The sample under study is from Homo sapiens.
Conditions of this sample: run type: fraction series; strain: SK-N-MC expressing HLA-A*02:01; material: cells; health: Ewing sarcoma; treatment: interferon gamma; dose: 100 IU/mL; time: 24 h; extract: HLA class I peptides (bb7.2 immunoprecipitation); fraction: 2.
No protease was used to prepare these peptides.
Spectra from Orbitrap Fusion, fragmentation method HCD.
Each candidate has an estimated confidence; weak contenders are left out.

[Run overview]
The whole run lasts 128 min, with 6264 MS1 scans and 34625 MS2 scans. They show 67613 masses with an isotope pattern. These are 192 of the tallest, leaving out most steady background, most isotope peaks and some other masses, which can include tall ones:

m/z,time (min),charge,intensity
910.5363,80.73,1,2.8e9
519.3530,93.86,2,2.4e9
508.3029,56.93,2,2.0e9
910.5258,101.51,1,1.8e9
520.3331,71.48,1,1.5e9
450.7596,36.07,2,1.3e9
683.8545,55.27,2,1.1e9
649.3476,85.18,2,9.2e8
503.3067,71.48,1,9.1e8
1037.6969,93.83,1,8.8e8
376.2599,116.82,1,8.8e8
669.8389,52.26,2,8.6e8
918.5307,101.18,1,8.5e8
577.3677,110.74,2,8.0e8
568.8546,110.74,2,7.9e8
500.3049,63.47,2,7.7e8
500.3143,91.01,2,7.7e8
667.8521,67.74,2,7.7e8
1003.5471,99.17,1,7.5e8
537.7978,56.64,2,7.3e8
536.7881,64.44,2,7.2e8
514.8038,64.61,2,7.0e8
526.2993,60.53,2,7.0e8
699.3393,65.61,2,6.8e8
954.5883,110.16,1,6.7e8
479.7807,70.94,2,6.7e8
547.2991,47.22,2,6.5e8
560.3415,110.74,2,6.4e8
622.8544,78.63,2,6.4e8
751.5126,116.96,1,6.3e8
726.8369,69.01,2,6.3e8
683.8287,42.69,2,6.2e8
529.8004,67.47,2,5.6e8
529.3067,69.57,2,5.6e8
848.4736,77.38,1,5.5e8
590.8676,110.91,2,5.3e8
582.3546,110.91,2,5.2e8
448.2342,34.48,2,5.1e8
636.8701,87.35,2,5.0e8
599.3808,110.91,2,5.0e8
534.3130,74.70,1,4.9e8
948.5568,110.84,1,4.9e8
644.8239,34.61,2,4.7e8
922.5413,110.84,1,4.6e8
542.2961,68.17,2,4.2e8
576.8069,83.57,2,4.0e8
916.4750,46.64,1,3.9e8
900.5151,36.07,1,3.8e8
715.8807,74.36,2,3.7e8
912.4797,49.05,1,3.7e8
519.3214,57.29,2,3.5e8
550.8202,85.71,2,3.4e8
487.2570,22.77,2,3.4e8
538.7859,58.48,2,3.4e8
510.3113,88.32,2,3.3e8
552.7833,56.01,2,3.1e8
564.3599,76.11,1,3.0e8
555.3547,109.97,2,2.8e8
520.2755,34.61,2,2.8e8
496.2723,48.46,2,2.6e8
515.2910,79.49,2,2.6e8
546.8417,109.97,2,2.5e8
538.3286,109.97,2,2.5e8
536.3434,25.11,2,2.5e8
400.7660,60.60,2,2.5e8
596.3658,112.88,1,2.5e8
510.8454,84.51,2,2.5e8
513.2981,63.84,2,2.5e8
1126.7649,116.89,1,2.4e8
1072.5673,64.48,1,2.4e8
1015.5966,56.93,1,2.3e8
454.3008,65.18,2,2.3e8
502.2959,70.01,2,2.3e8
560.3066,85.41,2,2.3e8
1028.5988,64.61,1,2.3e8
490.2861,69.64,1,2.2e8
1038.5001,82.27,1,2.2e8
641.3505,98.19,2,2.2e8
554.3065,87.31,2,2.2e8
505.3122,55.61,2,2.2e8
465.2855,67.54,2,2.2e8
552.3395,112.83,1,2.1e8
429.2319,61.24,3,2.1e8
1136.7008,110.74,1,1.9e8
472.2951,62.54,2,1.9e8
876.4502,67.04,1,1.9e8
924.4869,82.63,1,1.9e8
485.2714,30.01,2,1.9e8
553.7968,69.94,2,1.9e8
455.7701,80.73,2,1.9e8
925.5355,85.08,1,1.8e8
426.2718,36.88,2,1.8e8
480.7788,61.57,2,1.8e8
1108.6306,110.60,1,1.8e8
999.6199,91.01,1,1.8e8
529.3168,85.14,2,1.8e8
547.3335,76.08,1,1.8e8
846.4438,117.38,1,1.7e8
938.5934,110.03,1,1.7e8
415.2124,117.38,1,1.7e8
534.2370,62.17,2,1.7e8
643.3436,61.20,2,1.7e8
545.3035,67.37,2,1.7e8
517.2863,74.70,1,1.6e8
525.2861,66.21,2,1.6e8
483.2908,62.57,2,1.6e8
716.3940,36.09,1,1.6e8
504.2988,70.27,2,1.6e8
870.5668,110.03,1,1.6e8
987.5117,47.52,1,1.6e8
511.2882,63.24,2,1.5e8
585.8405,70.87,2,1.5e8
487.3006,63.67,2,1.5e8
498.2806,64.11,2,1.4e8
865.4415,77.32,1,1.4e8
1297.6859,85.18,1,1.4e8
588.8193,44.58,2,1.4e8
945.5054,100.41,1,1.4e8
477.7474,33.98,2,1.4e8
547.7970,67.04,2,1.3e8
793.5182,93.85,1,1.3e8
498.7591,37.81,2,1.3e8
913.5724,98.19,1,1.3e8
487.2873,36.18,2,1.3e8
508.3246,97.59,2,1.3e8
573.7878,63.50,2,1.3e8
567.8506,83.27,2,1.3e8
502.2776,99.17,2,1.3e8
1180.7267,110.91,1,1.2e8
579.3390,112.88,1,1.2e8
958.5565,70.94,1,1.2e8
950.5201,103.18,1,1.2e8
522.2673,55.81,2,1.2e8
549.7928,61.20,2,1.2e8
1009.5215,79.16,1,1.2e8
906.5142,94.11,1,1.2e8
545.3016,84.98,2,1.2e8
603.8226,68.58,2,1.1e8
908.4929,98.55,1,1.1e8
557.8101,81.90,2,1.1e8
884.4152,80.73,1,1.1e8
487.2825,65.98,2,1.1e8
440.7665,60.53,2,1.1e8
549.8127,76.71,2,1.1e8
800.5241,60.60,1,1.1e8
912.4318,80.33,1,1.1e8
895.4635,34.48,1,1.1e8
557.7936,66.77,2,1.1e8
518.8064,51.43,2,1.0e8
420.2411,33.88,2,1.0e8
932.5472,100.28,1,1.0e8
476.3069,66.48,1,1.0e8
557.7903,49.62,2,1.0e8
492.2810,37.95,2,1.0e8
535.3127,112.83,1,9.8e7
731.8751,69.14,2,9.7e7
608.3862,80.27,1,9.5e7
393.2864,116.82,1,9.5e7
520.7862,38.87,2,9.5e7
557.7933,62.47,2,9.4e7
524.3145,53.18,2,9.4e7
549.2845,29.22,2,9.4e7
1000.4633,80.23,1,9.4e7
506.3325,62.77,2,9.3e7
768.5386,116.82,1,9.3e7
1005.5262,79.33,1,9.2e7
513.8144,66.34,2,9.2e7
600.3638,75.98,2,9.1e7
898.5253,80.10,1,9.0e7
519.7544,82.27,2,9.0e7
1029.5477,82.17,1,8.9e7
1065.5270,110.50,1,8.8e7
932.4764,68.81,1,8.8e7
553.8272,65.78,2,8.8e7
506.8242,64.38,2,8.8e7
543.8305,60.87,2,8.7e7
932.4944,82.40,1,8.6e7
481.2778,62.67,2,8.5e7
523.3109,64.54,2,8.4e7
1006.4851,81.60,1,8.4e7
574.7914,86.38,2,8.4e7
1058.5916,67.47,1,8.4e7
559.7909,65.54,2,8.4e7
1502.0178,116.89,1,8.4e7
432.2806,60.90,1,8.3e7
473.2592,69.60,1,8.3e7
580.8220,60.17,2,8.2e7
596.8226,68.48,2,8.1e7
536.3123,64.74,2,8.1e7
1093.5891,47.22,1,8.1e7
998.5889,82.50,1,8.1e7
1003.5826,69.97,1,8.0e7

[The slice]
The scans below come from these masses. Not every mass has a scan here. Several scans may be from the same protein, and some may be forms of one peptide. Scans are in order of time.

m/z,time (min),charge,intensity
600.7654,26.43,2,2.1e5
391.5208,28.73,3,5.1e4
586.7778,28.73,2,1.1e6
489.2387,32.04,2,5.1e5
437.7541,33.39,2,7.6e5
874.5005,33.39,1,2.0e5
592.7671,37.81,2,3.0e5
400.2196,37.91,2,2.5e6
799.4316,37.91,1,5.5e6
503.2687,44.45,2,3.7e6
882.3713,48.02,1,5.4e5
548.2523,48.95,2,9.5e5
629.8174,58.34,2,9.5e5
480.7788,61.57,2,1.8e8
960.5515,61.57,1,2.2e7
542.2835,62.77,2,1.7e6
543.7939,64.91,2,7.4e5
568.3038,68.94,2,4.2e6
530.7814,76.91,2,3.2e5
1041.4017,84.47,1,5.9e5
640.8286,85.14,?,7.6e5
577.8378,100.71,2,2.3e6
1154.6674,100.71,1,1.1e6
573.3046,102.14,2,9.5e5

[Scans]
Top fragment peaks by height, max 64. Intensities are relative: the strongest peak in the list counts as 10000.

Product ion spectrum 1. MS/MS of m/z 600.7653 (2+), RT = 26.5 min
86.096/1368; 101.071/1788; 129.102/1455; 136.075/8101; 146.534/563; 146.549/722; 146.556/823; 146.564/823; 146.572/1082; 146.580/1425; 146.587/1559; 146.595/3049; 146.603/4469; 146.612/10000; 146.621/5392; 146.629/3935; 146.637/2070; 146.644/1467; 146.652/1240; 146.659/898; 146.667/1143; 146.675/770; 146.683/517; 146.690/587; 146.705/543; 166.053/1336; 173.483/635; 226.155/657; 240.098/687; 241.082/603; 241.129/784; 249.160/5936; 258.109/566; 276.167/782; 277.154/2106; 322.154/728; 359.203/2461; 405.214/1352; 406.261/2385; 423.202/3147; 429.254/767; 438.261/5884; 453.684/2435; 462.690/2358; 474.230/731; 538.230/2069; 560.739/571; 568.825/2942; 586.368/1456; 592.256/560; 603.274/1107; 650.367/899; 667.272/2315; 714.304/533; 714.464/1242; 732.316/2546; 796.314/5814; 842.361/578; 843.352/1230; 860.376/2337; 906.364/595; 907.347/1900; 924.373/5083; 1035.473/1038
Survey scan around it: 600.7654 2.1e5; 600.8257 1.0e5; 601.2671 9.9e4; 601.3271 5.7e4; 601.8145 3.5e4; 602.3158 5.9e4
Top hit: YLQEEDTRM(+15.99)
Chance of being right: 99%
Source protein: Nipped-B-like protein (NIPBL, Q6KC79)
Ion assignments: immonium L/I = 86.10, immonium Q = 101.07, immonium Y = 136.08, y1 = 166.05, a2 = 249.16, b2 = 277.15, y2 = 322.15, y3-CH4SO = 359.20, b3 = 405.21, y3 = 423.20, y7-H2O^2 = 453.68, y7^2 = 462.69, y4-CH4SO = 474.23, y4 = 538.23, precursor-NH3^2 = 592.26, y5-CH4SO = 603.27, y5 = 667.27, y6-CH4SO = 732.32, y6 = 796.31, y7-CH4SO = 860.38, y7-H2O = 906.36, y7-NH3 = 907.35, y7 = 924.37, b8 = 1035.47

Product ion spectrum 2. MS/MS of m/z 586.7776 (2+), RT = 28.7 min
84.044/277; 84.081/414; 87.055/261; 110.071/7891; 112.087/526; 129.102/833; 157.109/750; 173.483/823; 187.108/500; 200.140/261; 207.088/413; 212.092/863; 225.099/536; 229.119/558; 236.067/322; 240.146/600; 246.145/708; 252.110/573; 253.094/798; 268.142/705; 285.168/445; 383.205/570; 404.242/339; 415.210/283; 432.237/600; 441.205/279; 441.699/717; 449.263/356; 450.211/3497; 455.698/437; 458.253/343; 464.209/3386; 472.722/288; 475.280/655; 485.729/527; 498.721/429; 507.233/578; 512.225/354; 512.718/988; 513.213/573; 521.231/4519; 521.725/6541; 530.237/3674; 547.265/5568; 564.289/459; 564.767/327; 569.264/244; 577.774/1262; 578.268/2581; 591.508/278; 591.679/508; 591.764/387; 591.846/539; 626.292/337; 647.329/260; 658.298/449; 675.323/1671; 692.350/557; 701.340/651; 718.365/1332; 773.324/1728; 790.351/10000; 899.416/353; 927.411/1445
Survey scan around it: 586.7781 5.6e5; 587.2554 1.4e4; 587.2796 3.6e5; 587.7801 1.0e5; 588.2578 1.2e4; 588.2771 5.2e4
Top hit: RQFDQDHNL
Chance of being right: 99%
Source protein: Rho GTPase-activating protein 35 (ARHGAP35, Q9NRY4)
Ion assignments: immonium Q-NH3 = 84.04, immonium N = 87.06, immonium H = 110.07, immonium R-NH3 = 112.09, internal DH-CO = 225.10, y2-NH3 = 229.12, y2 = 246.15, internal HN = 252.11, internal DH = 253.09, b2-NH3 = 268.14, b2 = 285.17, y3 = 383.21, a3 = 404.24, b3-NH3 = 415.21, b3 = 432.24, b7-NH3^2 = 455.70, b7^2 = 464.21, b8-H2O^2 = 512.23, b8-NH3^2 = 512.72, b8^2 = 521.23, b4-NH3 = 530.24, b4 = 547.27, precursor-H2O^2 = 577.77, precursor-NH3^2 = 578.27, y5 = 626.29, a5 = 647.33, b5-NH3 = 658.30, b5 = 675.32, b6-NH3 = 773.32, b6 = 790.35, a7 = 899.42, b7 = 927.41

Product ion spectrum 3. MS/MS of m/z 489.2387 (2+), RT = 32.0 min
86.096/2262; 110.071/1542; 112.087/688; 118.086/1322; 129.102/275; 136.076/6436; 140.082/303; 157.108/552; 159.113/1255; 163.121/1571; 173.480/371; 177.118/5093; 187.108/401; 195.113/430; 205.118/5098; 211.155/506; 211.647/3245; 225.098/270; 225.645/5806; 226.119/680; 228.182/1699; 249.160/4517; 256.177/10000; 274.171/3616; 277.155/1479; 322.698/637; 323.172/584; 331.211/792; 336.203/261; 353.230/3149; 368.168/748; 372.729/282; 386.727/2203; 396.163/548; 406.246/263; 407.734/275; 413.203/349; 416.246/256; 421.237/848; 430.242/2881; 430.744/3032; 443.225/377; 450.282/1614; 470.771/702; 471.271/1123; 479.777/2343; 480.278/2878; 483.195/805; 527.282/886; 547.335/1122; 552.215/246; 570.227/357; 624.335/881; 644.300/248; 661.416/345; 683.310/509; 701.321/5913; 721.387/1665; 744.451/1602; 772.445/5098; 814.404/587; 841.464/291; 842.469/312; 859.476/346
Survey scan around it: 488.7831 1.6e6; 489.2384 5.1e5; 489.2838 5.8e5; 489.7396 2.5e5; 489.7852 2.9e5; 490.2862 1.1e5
Top hit: YIGSNHSSL
Chance of being right: 80%
Other candidates: YLGSNHISS [20%]
Source protein: Coxsackievirus and adenovirus receptor (CXADR, P78310), if the peptide is right
Ion assignments (first sequence): immonium L/I = 86.10, immonium H = 110.07, immonium Y = 136.08, a2 = 249.16, b2 = 277.16, internal GSNH = 396.16, y4 = 443.23, y6 = 644.30, y7-H2O = 683.31, y7 = 701.32, y8 = 814.40
Probably co-isolated: RVPPPPQSV, charge 2, m/z 488.78; its peaks: y1 = 118.09, y2 = 205.12, b2 = 256.18, b3 = 353.23, b4 = 450.28, y5 = 527.28, b5 = 547.34, y6 = 624.34, y7 = 721.39, b7 = 772.45, b8 = 859.48

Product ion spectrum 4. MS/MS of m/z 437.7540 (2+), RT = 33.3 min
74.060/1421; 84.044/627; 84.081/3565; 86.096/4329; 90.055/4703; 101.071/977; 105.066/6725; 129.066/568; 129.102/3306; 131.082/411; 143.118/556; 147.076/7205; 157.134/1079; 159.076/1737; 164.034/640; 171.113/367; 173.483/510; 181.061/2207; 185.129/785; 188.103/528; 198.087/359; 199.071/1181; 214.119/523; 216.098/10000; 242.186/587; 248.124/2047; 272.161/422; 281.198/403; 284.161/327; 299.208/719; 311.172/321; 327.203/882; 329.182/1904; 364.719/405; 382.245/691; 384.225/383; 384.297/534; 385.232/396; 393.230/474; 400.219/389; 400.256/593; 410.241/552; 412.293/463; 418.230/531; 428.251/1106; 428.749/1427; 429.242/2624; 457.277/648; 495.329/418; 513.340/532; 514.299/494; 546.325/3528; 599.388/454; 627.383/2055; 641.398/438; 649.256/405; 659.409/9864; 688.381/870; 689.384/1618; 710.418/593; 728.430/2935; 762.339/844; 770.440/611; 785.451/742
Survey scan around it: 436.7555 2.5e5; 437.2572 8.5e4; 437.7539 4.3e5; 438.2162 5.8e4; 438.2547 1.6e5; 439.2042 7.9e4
Top hit: SQIKGLTGA
Chance of being right: 99%
Source protein: Thiol S-methyltransferase TMT1B (TMT1B, Q6UX53)
Ion assignments: immonium T = 74.06, immonium Q-NH3 = 84.04, immonium K-NH3 = 84.08, immonium L/I = 86.10, y1 = 90.06, immonium Q = 101.07, y2-H2O = 129.07, internal TG-CO = 131.08, internal GL-CO = 143.12, y2 = 147.08, internal TG = 159.08, internal GL = 171.11, a2 = 188.10, b2-H2O = 198.09, b2-NH3 = 199.07, b2 = 216.10, internal IK = 242.19, y3 = 248.12, internal GLT = 272.16, internal IKG = 299.21, b3-H2O = 311.17, b3 = 329.18, b7^2 = 364.72, b8-H2O^2 = 384.23, y8-H2O^2 = 385.23, b8^2 = 393.23, y5-H2O = 400.22, internal KGLT = 400.26, internal IKGL = 412.29, y5 = 418.23, precursor-H2O^2 = 428.75, precursor-NH3^2 = 429.24, b4 = 457.28, b5 = 514.30, y6 = 546.33, a6 = 599.39, b6 = 627.38, y7-H2O = 641.40, y7 = 659.41, b7-H2O = 710.42, b7 = 728.43, y8-NH3 = 770.44, b8 = 785.45

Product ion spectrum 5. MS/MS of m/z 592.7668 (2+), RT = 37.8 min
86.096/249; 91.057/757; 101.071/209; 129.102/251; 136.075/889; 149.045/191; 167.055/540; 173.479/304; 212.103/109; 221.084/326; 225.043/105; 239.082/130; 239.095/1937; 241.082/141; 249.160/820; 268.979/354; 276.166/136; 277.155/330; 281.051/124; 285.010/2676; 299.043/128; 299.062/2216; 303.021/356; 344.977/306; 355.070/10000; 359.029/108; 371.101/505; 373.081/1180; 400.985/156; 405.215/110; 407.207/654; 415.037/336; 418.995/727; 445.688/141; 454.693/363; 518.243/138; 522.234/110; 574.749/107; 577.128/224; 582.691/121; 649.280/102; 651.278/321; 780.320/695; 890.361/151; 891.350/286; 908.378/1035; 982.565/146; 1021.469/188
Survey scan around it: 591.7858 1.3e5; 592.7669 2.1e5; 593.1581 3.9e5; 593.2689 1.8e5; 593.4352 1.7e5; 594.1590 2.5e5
Compared with scan 1, the neutral mass is about 16.00 Da lighter. Recurring here: that scan's b2 and b3. Moved by the same mass: scan 1's y3 to 407.21, y4 to 522.23, y5 to 651.28, y6 to 780.32, y7 to 908.38.
Top hit: YLQEEDTRM
Chance of being right: 99%
Source protein: Nipped-B-like protein (NIPBL, Q6KC79)
Ion assignments: immonium L/I = 86.10, immonium Q = 101.07, immonium Y = 136.08, a2 = 249.16, b2 = 277.16, b3 = 405.22, y3 = 407.21, y7-H2O^2 = 445.69, y7^2 = 454.69, b8^2 = 518.24, y4 = 522.23, y5 = 651.28, y6 = 780.32, y7-H2O = 890.36, y7-NH3 = 891.35, y7 = 908.38, y8 = 1021.47

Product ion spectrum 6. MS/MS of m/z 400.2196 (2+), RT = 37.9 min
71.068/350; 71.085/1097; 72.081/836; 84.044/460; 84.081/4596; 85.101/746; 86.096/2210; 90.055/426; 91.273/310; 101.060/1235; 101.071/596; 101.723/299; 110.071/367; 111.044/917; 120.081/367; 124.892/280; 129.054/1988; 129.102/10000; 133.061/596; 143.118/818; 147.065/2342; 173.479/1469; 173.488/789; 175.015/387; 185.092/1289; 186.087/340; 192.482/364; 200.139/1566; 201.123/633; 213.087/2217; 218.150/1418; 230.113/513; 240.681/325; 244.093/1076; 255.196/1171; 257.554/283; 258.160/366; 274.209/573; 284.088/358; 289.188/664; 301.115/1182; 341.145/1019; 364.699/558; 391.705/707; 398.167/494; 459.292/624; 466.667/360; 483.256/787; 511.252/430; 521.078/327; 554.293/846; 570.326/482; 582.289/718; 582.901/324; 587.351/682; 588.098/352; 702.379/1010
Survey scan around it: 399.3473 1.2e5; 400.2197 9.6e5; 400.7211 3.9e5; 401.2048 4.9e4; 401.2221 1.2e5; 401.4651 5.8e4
Top hit: PDQGIAKA
Chance of being right: 99%
Source protein: Immunoglobulin-binding protein 1 (IGBP1, P78318) (or a close relative)
Ion assignments: immonium Q-NH3 = 84.04, immonium K-NH3 = 84.08, immonium L/I = 86.10, y1 = 90.06, immonium Q = 101.07, a2 = 185.09, y2-H2O = 200.14, y2-NH3 = 201.12, b2 = 213.09, y2 = 218.15, y3 = 289.19, internal DQG = 301.12, b3 = 341.15, precursor-NH3^2 = 391.71, b4 = 398.17, y5 = 459.29, a5 = 483.26, b5 = 511.25, a6 = 554.29, y6-NH3 = 570.33, b6 = 582.29, y6 = 587.35, y7 = 702.38

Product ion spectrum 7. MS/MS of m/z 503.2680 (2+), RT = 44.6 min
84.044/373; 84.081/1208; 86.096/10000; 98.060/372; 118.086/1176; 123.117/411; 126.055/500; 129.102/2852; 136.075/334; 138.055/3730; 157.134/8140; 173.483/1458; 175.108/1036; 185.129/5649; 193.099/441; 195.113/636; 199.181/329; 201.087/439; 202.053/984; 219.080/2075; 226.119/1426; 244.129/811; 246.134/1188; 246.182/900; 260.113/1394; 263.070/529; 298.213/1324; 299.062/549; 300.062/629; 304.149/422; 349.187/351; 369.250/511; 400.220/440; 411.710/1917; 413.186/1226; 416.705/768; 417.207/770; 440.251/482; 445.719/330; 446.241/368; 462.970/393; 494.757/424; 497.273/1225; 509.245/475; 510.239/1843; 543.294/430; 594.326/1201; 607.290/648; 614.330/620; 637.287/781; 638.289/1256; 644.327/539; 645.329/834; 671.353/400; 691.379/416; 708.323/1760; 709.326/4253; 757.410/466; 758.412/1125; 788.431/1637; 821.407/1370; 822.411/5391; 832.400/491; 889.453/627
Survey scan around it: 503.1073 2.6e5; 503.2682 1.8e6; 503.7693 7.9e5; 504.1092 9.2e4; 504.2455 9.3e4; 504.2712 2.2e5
Top hit: ALLAEM(+15.99)DKV
Chance of being right: 99%
Source protein: Multidrug resistance-associated protein 1 (ABCC1, P33527) (or a close relative)
Ion assignments: immonium E-H2O = 84.04, immonium K-NH3 = 84.08, immonium L/I = 86.10, y1 = 118.09, a2 = 157.13, b2 = 185.13, y2 = 246.18, b3 = 298.21, b4 = 369.25, precursor-NH3^2 = 494.76, y5 = 637.29, y6-CH4SO = 644.33, b6 = 645.33, y6 = 708.32, y7-CH4SO = 757.41, y7 = 821.41
Probably co-isolated: AM(+15.99)PPPPPQGV, charge 2, m/z 503.76; its peaks: y2 = 175.11, b2 = 219.08, y4 = 400.22, b4 = 413.19, y5 = 497.27, b5 = 510.24, y6 = 594.33, b6 = 607.29, y7 = 691.38, y8 = 788.43, b8 = 832.40

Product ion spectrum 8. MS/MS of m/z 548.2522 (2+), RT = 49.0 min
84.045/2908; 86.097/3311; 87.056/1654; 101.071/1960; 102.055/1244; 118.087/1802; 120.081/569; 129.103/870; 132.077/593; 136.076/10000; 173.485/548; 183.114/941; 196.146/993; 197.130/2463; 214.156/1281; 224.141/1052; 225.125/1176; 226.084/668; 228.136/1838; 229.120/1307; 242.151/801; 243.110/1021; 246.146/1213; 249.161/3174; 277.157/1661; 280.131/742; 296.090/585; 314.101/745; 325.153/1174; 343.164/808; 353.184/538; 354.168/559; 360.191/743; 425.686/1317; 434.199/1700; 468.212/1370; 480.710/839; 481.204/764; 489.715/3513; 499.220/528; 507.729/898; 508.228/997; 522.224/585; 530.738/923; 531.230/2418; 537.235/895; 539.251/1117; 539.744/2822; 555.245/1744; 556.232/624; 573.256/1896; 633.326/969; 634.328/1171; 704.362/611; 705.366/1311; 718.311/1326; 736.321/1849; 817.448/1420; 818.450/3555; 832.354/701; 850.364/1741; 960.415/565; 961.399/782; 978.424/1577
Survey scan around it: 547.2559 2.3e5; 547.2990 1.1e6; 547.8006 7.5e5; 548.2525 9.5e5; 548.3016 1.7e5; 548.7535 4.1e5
Top hit: QLEDSYNQV
Chance of being right: 99%
Source protein: Golgin subfamily B member 1 (GOLGB1, Q14789)
Ion assignments: immonium E-H2O = 84.05, immonium L/I = 86.10, immonium N = 87.06, a1 = 101.07, immonium E = 102.06, y1 = 118.09, immonium Y = 136.08, a2 = 214.16, b2-H2O = 224.14, b2-NH3 = 225.13, y2-H2O = 228.14, y2-NH3 = 229.12, b2 = 242.15, internal NQ = 243.11, y2 = 246.15, y3-NH3 = 343.16, b3-H2O = 353.18, b3-NH3 = 354.17, y3 = 360.19, b4-H2O = 468.21, precursor-H2O^2 = 539.25, precursor-NH3^2 = 539.74, b5-H2O = 555.25, b5-NH3 = 556.23, b5 = 573.26, b6-H2O = 718.31, b6 = 736.32, b7-H2O = 832.35, b7 = 850.36, b8-H2O = 960.42, b8-NH3 = 961.40, b8 = 978.42

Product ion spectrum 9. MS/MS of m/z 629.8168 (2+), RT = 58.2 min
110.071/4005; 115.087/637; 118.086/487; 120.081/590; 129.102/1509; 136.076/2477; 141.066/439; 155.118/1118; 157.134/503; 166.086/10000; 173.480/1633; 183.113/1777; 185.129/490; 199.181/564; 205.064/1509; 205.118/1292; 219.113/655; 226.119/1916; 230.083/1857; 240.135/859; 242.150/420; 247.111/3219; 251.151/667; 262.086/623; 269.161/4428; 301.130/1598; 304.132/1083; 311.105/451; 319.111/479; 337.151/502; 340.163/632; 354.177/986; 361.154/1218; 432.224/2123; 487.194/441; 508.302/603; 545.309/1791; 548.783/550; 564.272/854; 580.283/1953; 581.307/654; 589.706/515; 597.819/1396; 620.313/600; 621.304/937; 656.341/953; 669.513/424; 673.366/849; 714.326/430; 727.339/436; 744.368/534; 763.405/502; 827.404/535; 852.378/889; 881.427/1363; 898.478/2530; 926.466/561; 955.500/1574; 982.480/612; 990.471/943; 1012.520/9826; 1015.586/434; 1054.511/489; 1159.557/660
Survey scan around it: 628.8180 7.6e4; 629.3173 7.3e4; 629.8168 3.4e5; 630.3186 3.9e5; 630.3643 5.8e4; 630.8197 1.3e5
Top hit: VM(+15.99)GGPQQLYHL
Chance of being right: 99%
Source protein: PIH1 domain-containing protein 1 (PIH1D1, Q9NWS0)
Ion assignments: immonium H = 110.07, immonium Y = 136.08, b2-CH4SO = 183.11, internal M(+15.99)G = 205.06, internal PQ = 226.12, b3-CH4SO = 240.14, internal QL = 242.15, b2 = 247.11, y2-H2O = 251.15, internal M(+15.99)GG = 262.09, y2 = 269.16, internal YH = 301.13, b3 = 304.13, internal GGPQ = 340.16, internal PQQ = 354.18, b4 = 361.15, y3 = 432.22, y4 = 545.31, b10^2 = 564.27, y10^2 = 580.28, precursor-CH4SO^2 = 597.82, precursor-NH3^2 = 621.30, y5-NH3 = 656.34, y5 = 673.37, b7 = 714.33, b8-CH4SO = 763.41, b8 = 827.40, y7 = 898.48, y8 = 955.50, b9 = 990.47, y9 = 1012.52, y10 = 1159.56

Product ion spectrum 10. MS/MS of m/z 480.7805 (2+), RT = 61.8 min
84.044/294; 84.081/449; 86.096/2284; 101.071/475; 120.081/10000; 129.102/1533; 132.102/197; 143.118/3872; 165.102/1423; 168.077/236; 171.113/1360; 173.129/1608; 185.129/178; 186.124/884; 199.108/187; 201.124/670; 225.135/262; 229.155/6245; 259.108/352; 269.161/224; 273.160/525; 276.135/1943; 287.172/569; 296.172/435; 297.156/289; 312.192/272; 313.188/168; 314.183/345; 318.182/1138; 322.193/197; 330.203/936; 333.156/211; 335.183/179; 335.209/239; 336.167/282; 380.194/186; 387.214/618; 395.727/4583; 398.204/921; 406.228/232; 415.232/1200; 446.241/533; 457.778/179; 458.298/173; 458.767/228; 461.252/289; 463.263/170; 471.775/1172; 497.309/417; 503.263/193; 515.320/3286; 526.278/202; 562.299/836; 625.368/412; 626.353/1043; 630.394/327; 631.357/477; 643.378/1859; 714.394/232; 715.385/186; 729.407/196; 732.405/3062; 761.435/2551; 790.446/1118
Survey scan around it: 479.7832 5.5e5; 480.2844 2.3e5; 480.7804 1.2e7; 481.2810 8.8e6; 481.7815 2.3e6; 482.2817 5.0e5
Top hit: GLFQGKTPL
Chance of being right: 99%
Source protein: Targeting protein for Xklp2 (TPX2, Q9ULW0)
Ion assignments: immonium Q-NH3 = 84.04, immonium K-NH3 = 84.08, immonium L/I = 86.10, immonium Q = 101.07, immonium F = 120.08, y1 = 132.10, a2 = 143.12, b2 = 171.11, internal GK = 186.12, internal TP = 199.11, y2 = 229.16, internal GKT-H2O = 269.16, internal FQ = 276.14, internal GKT = 287.17, y3-H2O = 312.19, y6-H2O^2 = 313.19, internal QGK = 314.18, b3 = 318.18, y6^2 = 322.19, y3 = 330.20, internal FQG = 333.16, y7-NH3^2 = 387.21, y7^2 = 395.73, b8-H2O^2 = 406.23, b8^2 = 415.23, b4 = 446.24, y4 = 458.30, internal FQGK = 461.25, precursor-H2O^2 = 471.78, y5-H2O = 497.31, b5 = 503.26, y5 = 515.32, y6-H2O = 625.37, y6-NH3 = 626.35, b6 = 631.36, y6 = 643.38, b7-H2O = 714.39, b7-NH3 = 715.39, b7 = 732.41, y7 = 790.45

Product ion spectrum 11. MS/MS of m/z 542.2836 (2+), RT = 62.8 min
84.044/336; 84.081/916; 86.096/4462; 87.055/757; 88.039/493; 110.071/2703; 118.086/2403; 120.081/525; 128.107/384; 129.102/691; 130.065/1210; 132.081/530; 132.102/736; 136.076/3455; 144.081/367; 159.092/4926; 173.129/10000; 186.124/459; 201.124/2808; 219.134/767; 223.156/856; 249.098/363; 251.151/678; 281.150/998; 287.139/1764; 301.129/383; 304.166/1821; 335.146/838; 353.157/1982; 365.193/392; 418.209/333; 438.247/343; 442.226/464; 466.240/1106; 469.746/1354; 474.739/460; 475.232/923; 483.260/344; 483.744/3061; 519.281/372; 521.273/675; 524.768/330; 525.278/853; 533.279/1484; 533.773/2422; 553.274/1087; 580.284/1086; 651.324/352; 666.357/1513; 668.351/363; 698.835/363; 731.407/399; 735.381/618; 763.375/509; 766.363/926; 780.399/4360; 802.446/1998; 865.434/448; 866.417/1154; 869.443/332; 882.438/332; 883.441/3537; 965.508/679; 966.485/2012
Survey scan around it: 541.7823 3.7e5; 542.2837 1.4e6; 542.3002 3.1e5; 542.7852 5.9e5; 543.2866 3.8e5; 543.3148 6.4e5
Top hit: SLSQHINWV
Chance of being right: 99%
Source protein: POC1 centriolar protein homolog A (POC1A, Q8NBT0)
Ion assignments: immonium Q-NH3 = 84.04, immonium L/I = 86.10, immonium N = 87.06, immonium H = 110.07, y1 = 118.09, immonium W = 159.09, a2 = 173.13, b2 = 201.12, internal HI-CO = 223.16, internal HI = 251.15, internal NW = 301.13, y2 = 304.17, internal SQH-H2O = 335.15, internal SQH = 353.16, internal HIN = 365.19, y3 = 418.21, y7^2 = 442.23, internal LSQH = 466.24, b8-H2O^2 = 474.74, b8-NH3^2 = 475.23, b8^2 = 483.74, a5 = 525.28, precursor-H2O^2 = 533.28, precursor-NH3^2 = 533.77, b5 = 553.27, y5-NH3 = 651.32, b6 = 666.36, y5 = 668.35, b7-NH3 = 763.38, b7 = 780.40, y7-H2O = 865.43, y7-NH3 = 866.42, y7 = 883.44, b8 = 966.49

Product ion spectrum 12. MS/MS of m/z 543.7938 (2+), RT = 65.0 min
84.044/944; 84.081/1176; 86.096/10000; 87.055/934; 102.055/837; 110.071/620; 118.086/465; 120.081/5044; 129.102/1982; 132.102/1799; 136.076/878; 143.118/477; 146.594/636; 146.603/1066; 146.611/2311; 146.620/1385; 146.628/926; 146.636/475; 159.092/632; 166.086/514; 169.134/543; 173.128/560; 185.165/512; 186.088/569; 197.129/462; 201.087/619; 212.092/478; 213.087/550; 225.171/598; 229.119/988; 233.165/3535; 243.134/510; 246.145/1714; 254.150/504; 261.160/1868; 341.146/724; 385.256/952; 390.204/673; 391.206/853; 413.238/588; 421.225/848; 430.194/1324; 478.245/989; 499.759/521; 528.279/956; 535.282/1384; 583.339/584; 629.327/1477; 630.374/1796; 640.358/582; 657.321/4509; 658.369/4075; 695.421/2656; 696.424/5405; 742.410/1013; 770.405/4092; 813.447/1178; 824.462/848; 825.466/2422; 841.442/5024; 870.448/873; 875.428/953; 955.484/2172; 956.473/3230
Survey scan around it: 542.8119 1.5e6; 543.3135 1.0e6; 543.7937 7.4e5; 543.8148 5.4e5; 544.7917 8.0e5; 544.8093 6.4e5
Top hit: RLEEELANL
Chance of being right: 90%
Source protein: Golgin subfamily B member 1 (GOLGB1, Q14789)
Ion assignments: immonium E-H2O = 84.04, immonium L/I = 86.10, immonium N = 87.06, immonium E = 102.06, y1 = 132.10, y2-NH3 = 229.12, y2 = 246.15, y4-NH3 = 413.24, b7^2 = 421.23, b8^2 = 478.25, b4 = 528.28, precursor-NH3^2 = 535.28, a5 = 629.33, b5 = 657.32, a6 = 742.41, b6 = 770.41, a7 = 813.45, b7 = 841.44, b8 = 955.48
Probably co-isolated: FLEPVNPRL, charge 2, m/z 542.81; its peaks: b2 = 261.16, y3 = 385.26, b3 = 390.20, y6 = 695.42, y7 = 824.46

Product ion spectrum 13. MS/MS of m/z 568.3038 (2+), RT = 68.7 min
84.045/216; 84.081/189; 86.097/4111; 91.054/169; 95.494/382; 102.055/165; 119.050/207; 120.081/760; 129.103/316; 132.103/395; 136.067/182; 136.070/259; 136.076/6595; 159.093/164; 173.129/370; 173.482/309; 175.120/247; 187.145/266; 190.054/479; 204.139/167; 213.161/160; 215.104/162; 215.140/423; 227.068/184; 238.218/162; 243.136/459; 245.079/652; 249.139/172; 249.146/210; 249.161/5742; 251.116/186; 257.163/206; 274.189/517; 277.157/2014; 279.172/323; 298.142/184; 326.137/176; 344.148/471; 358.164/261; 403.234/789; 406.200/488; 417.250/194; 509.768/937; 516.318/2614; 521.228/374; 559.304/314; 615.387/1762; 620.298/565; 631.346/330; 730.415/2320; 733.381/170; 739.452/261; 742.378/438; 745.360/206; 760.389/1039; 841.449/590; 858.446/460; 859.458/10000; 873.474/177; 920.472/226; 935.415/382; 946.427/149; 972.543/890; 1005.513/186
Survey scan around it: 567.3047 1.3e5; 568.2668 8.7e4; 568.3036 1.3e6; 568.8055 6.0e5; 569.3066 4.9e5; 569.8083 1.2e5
Top hit: YIEDVIERV
Chance of being right: 99%
Source protein: Nipped-B-like protein (NIPBL, Q6KC79)
Ion assignments: immonium E-H2O = 84.05, immonium L/I = 86.10, immonium E = 102.06, immonium Y = 136.08, internal VI = 213.16, internal DV = 215.10, internal IE-CO = 215.14, internal ED-H2O = 227.07, internal IE = 243.14, internal ED = 245.08, a2 = 249.16, y2-NH3 = 257.16, y2 = 274.19, b2 = 277.16, internal EDV-H2O = 326.14, internal EDV = 344.15, internal IED = 358.16, y3 = 403.23, b3 = 406.20, b8^2 = 509.77, y4 = 516.32, b4 = 521.23, precursor-H2O^2 = 559.30, y5 = 615.39, b5 = 620.30, y6 = 730.42, b6 = 733.38, y7-H2O = 841.45, y7 = 859.46, y8 = 972.54

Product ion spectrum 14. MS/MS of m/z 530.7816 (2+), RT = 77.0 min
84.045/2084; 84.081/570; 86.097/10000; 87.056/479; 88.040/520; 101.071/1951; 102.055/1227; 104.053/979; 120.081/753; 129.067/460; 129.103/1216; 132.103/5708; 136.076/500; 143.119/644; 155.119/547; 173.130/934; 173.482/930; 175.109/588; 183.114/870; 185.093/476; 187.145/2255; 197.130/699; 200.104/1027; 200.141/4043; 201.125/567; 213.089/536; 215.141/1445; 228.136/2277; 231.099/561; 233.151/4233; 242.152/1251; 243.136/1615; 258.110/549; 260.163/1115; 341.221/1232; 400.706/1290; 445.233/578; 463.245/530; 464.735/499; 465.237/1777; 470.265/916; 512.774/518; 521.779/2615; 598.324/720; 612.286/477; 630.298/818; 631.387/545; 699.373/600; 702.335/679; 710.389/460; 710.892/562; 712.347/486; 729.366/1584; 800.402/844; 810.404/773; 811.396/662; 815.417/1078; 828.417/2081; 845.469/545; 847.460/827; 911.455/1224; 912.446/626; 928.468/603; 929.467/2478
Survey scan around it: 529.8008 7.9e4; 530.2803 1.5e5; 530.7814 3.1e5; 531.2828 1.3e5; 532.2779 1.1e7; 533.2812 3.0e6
Top hit: NLLEQTETL
Chance of being right: 99%
Source protein: Laminin subunit alpha-4 (LAMA4, Q16363)
Ion assignments: immonium E-H2O = 84.05, immonium L/I = 86.10, a1 = 87.06, immonium Q = 101.07, immonium E = 102.06, y1 = 132.10, a2 = 200.14, internal TE-H2O = 213.09, y2-H2O = 215.14, b2 = 228.14, internal TE = 231.10, y2 = 233.15, internal LE = 243.14, internal EQ = 258.11, b3 = 341.22, y4-H2O = 445.23, y4 = 463.25, b4 = 470.27, precursor-H2O^2 = 521.78, b5 = 598.32, b6 = 699.37, y6-H2O = 702.34, b7-H2O = 810.40, b7-NH3 = 811.40, y7-H2O = 815.42, b7 = 828.42, b8-H2O = 911.46, b8-NH3 = 912.45, b8 = 929.47
Probably co-isolated: QLMEQVAQL, charge 2, m/z 530.28; its peaks: b2 = 242.15, y2 = 260.16, b5 = 630.30, b6 = 729.37, b7 = 800.40, b8 = 928.47

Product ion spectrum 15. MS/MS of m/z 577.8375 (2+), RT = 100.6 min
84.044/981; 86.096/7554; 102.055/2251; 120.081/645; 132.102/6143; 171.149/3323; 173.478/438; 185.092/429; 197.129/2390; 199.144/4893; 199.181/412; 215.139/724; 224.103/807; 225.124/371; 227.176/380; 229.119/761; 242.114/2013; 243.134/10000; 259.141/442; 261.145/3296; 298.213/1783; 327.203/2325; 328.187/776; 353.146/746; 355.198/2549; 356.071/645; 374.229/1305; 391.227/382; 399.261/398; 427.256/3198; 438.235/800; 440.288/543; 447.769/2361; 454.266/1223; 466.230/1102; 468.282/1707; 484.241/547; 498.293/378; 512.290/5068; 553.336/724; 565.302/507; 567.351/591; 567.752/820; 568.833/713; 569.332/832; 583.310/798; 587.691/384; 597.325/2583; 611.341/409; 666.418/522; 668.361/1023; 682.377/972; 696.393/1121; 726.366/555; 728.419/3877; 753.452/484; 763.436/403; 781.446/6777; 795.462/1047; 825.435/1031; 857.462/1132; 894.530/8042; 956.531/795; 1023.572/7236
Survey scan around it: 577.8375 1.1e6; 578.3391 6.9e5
Top hit: VVVEPSGLLEL
Chance of being right: 99%
Source protein: BRCA2-interacting transcriptional repressor EMSY (EMSY, Q7Z589)
Ion assignments: immonium E-H2O = 84.04, immonium L/I = 86.10, immonium E = 102.06, y1 = 132.10, a2 = 171.15, internal PS = 185.09, b2 = 199.14, internal LL-CO = 199.18, internal PSG-H2O = 224.10, internal LL = 227.18, internal VE = 229.12, internal PSG = 242.11, y2-H2O = 243.13, y2 = 261.15, b3 = 298.21, internal VVE = 328.19, internal PSGL = 355.20, y3 = 374.23, a4 = 399.26, b4 = 427.26, internal PSGLL = 468.28, precursor-H2O^2 = 568.83, precursor-H2O^2 iso1 = 569.33, internal PSGLLE = 597.33, b6 = 611.34, b7 = 668.36, y7 = 728.42, a8 = 753.45, b8-H2O = 763.44, b8 = 781.45, y8 = 857.46, b9 = 894.53, y9 = 956.53, b10 = 1023.57

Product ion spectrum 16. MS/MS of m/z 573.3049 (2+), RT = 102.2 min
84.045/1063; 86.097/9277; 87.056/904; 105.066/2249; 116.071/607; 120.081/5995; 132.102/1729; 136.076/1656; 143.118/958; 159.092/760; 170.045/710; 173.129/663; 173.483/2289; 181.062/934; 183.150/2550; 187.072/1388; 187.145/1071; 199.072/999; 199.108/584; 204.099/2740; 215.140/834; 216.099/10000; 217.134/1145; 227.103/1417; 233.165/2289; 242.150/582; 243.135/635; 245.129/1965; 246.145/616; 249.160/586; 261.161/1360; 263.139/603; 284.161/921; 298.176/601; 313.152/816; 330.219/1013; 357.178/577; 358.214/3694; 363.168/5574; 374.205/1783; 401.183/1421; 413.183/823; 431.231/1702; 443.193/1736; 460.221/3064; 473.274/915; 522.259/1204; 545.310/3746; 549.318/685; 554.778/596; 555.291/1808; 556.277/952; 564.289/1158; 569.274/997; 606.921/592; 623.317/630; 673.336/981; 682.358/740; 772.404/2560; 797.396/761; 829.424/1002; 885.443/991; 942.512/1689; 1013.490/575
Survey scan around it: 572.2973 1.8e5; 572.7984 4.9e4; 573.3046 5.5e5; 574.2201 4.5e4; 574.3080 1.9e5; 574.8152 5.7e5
Top hit: FLPEWVGINA
Chance of being right: 99%
Source protein: Galactoside alpha-(1,2)-fucosyltransferase 1 (FUT1, P19526)
Ion assignments: immonium E-H2O = 84.05, immonium L/I = 86.10, immonium N = 87.06, immonium F = 120.08, immonium W = 159.09, y2-NH3 = 187.07, y2 = 204.10, a2 = 233.17, b2 = 261.16, a3 = 330.22, y4-NH3 = 357.18, b3 = 358.21, y4 = 374.21, internal PEW = 413.18, y5 = 473.27, internal PEWVG = 569.27, b5 = 673.34, internal PEWVGI = 682.36, b6 = 772.40, b7 = 829.42, y8 = 885.44, b8 = 942.51

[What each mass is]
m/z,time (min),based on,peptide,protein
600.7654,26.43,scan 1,YLQEEDTRM(+15.99),NIPBL
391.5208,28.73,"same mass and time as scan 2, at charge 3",RQFDQDHNL,ARHGAP35
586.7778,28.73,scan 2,RQFDQDHNL,ARHGAP35
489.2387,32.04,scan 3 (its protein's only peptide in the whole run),YIGSNHSSL (uncertain),"CXADR, if the peptide is right (rests on one peptide)"
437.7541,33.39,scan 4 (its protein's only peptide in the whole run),SQIKGLTGA,TMT1B (rests on one peptide)
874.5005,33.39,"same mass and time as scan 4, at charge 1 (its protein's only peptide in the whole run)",SQIKGLTGA,TMT1B (rests on one peptide)
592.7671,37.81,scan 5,YLQEEDTRM,NIPBL
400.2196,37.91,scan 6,PDQGIAKA,IGBP1 (or a close relative)
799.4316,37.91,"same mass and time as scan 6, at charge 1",PDQGIAKA,IGBP1 (or a close relative)
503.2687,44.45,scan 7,ALLAEM(+15.99)DKV,ABCC1 (or a close relative)
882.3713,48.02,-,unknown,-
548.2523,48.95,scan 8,QLEDSYNQV,GOLGB1
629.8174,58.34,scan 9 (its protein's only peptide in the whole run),VM(+15.99)GGPQQLYHL,PIH1D1 (rests on one peptide)
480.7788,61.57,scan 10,GLFQGKTPL,TPX2
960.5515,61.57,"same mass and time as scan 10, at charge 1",GLFQGKTPL,TPX2
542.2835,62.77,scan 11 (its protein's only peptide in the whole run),SLSQHINWV,POC1A (rests on one peptide)
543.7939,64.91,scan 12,RLEEELANL,GOLGB1
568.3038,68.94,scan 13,YIEDVIERV,NIPBL
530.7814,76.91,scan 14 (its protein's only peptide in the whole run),NLLEQTETL,LAMA4 (rests on one peptide)
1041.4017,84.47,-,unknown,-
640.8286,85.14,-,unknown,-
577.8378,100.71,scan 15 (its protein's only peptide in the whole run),VVVEPSGLLEL,EMSY (rests on one peptide)
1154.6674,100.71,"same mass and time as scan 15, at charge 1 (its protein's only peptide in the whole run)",VVVEPSGLLEL,EMSY (rests on one peptide)
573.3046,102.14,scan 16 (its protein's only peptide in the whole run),FLPEWVGINA,FUT1 (rests on one peptide)

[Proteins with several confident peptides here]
- Scans 1, 5 and 13: 2 peptides of Nipped-B-like protein (NIPBL, Q6KC79). These scans cover residues 1328-1336 and 2240-2248 of its 2804 residues.
- Scans 8 and 12: 2 peptides of Golgin subfamily B member 1 (GOLGB1, Q14789). These scans cover residues 1011-1019 and 2823-2831 of its 3259 residues.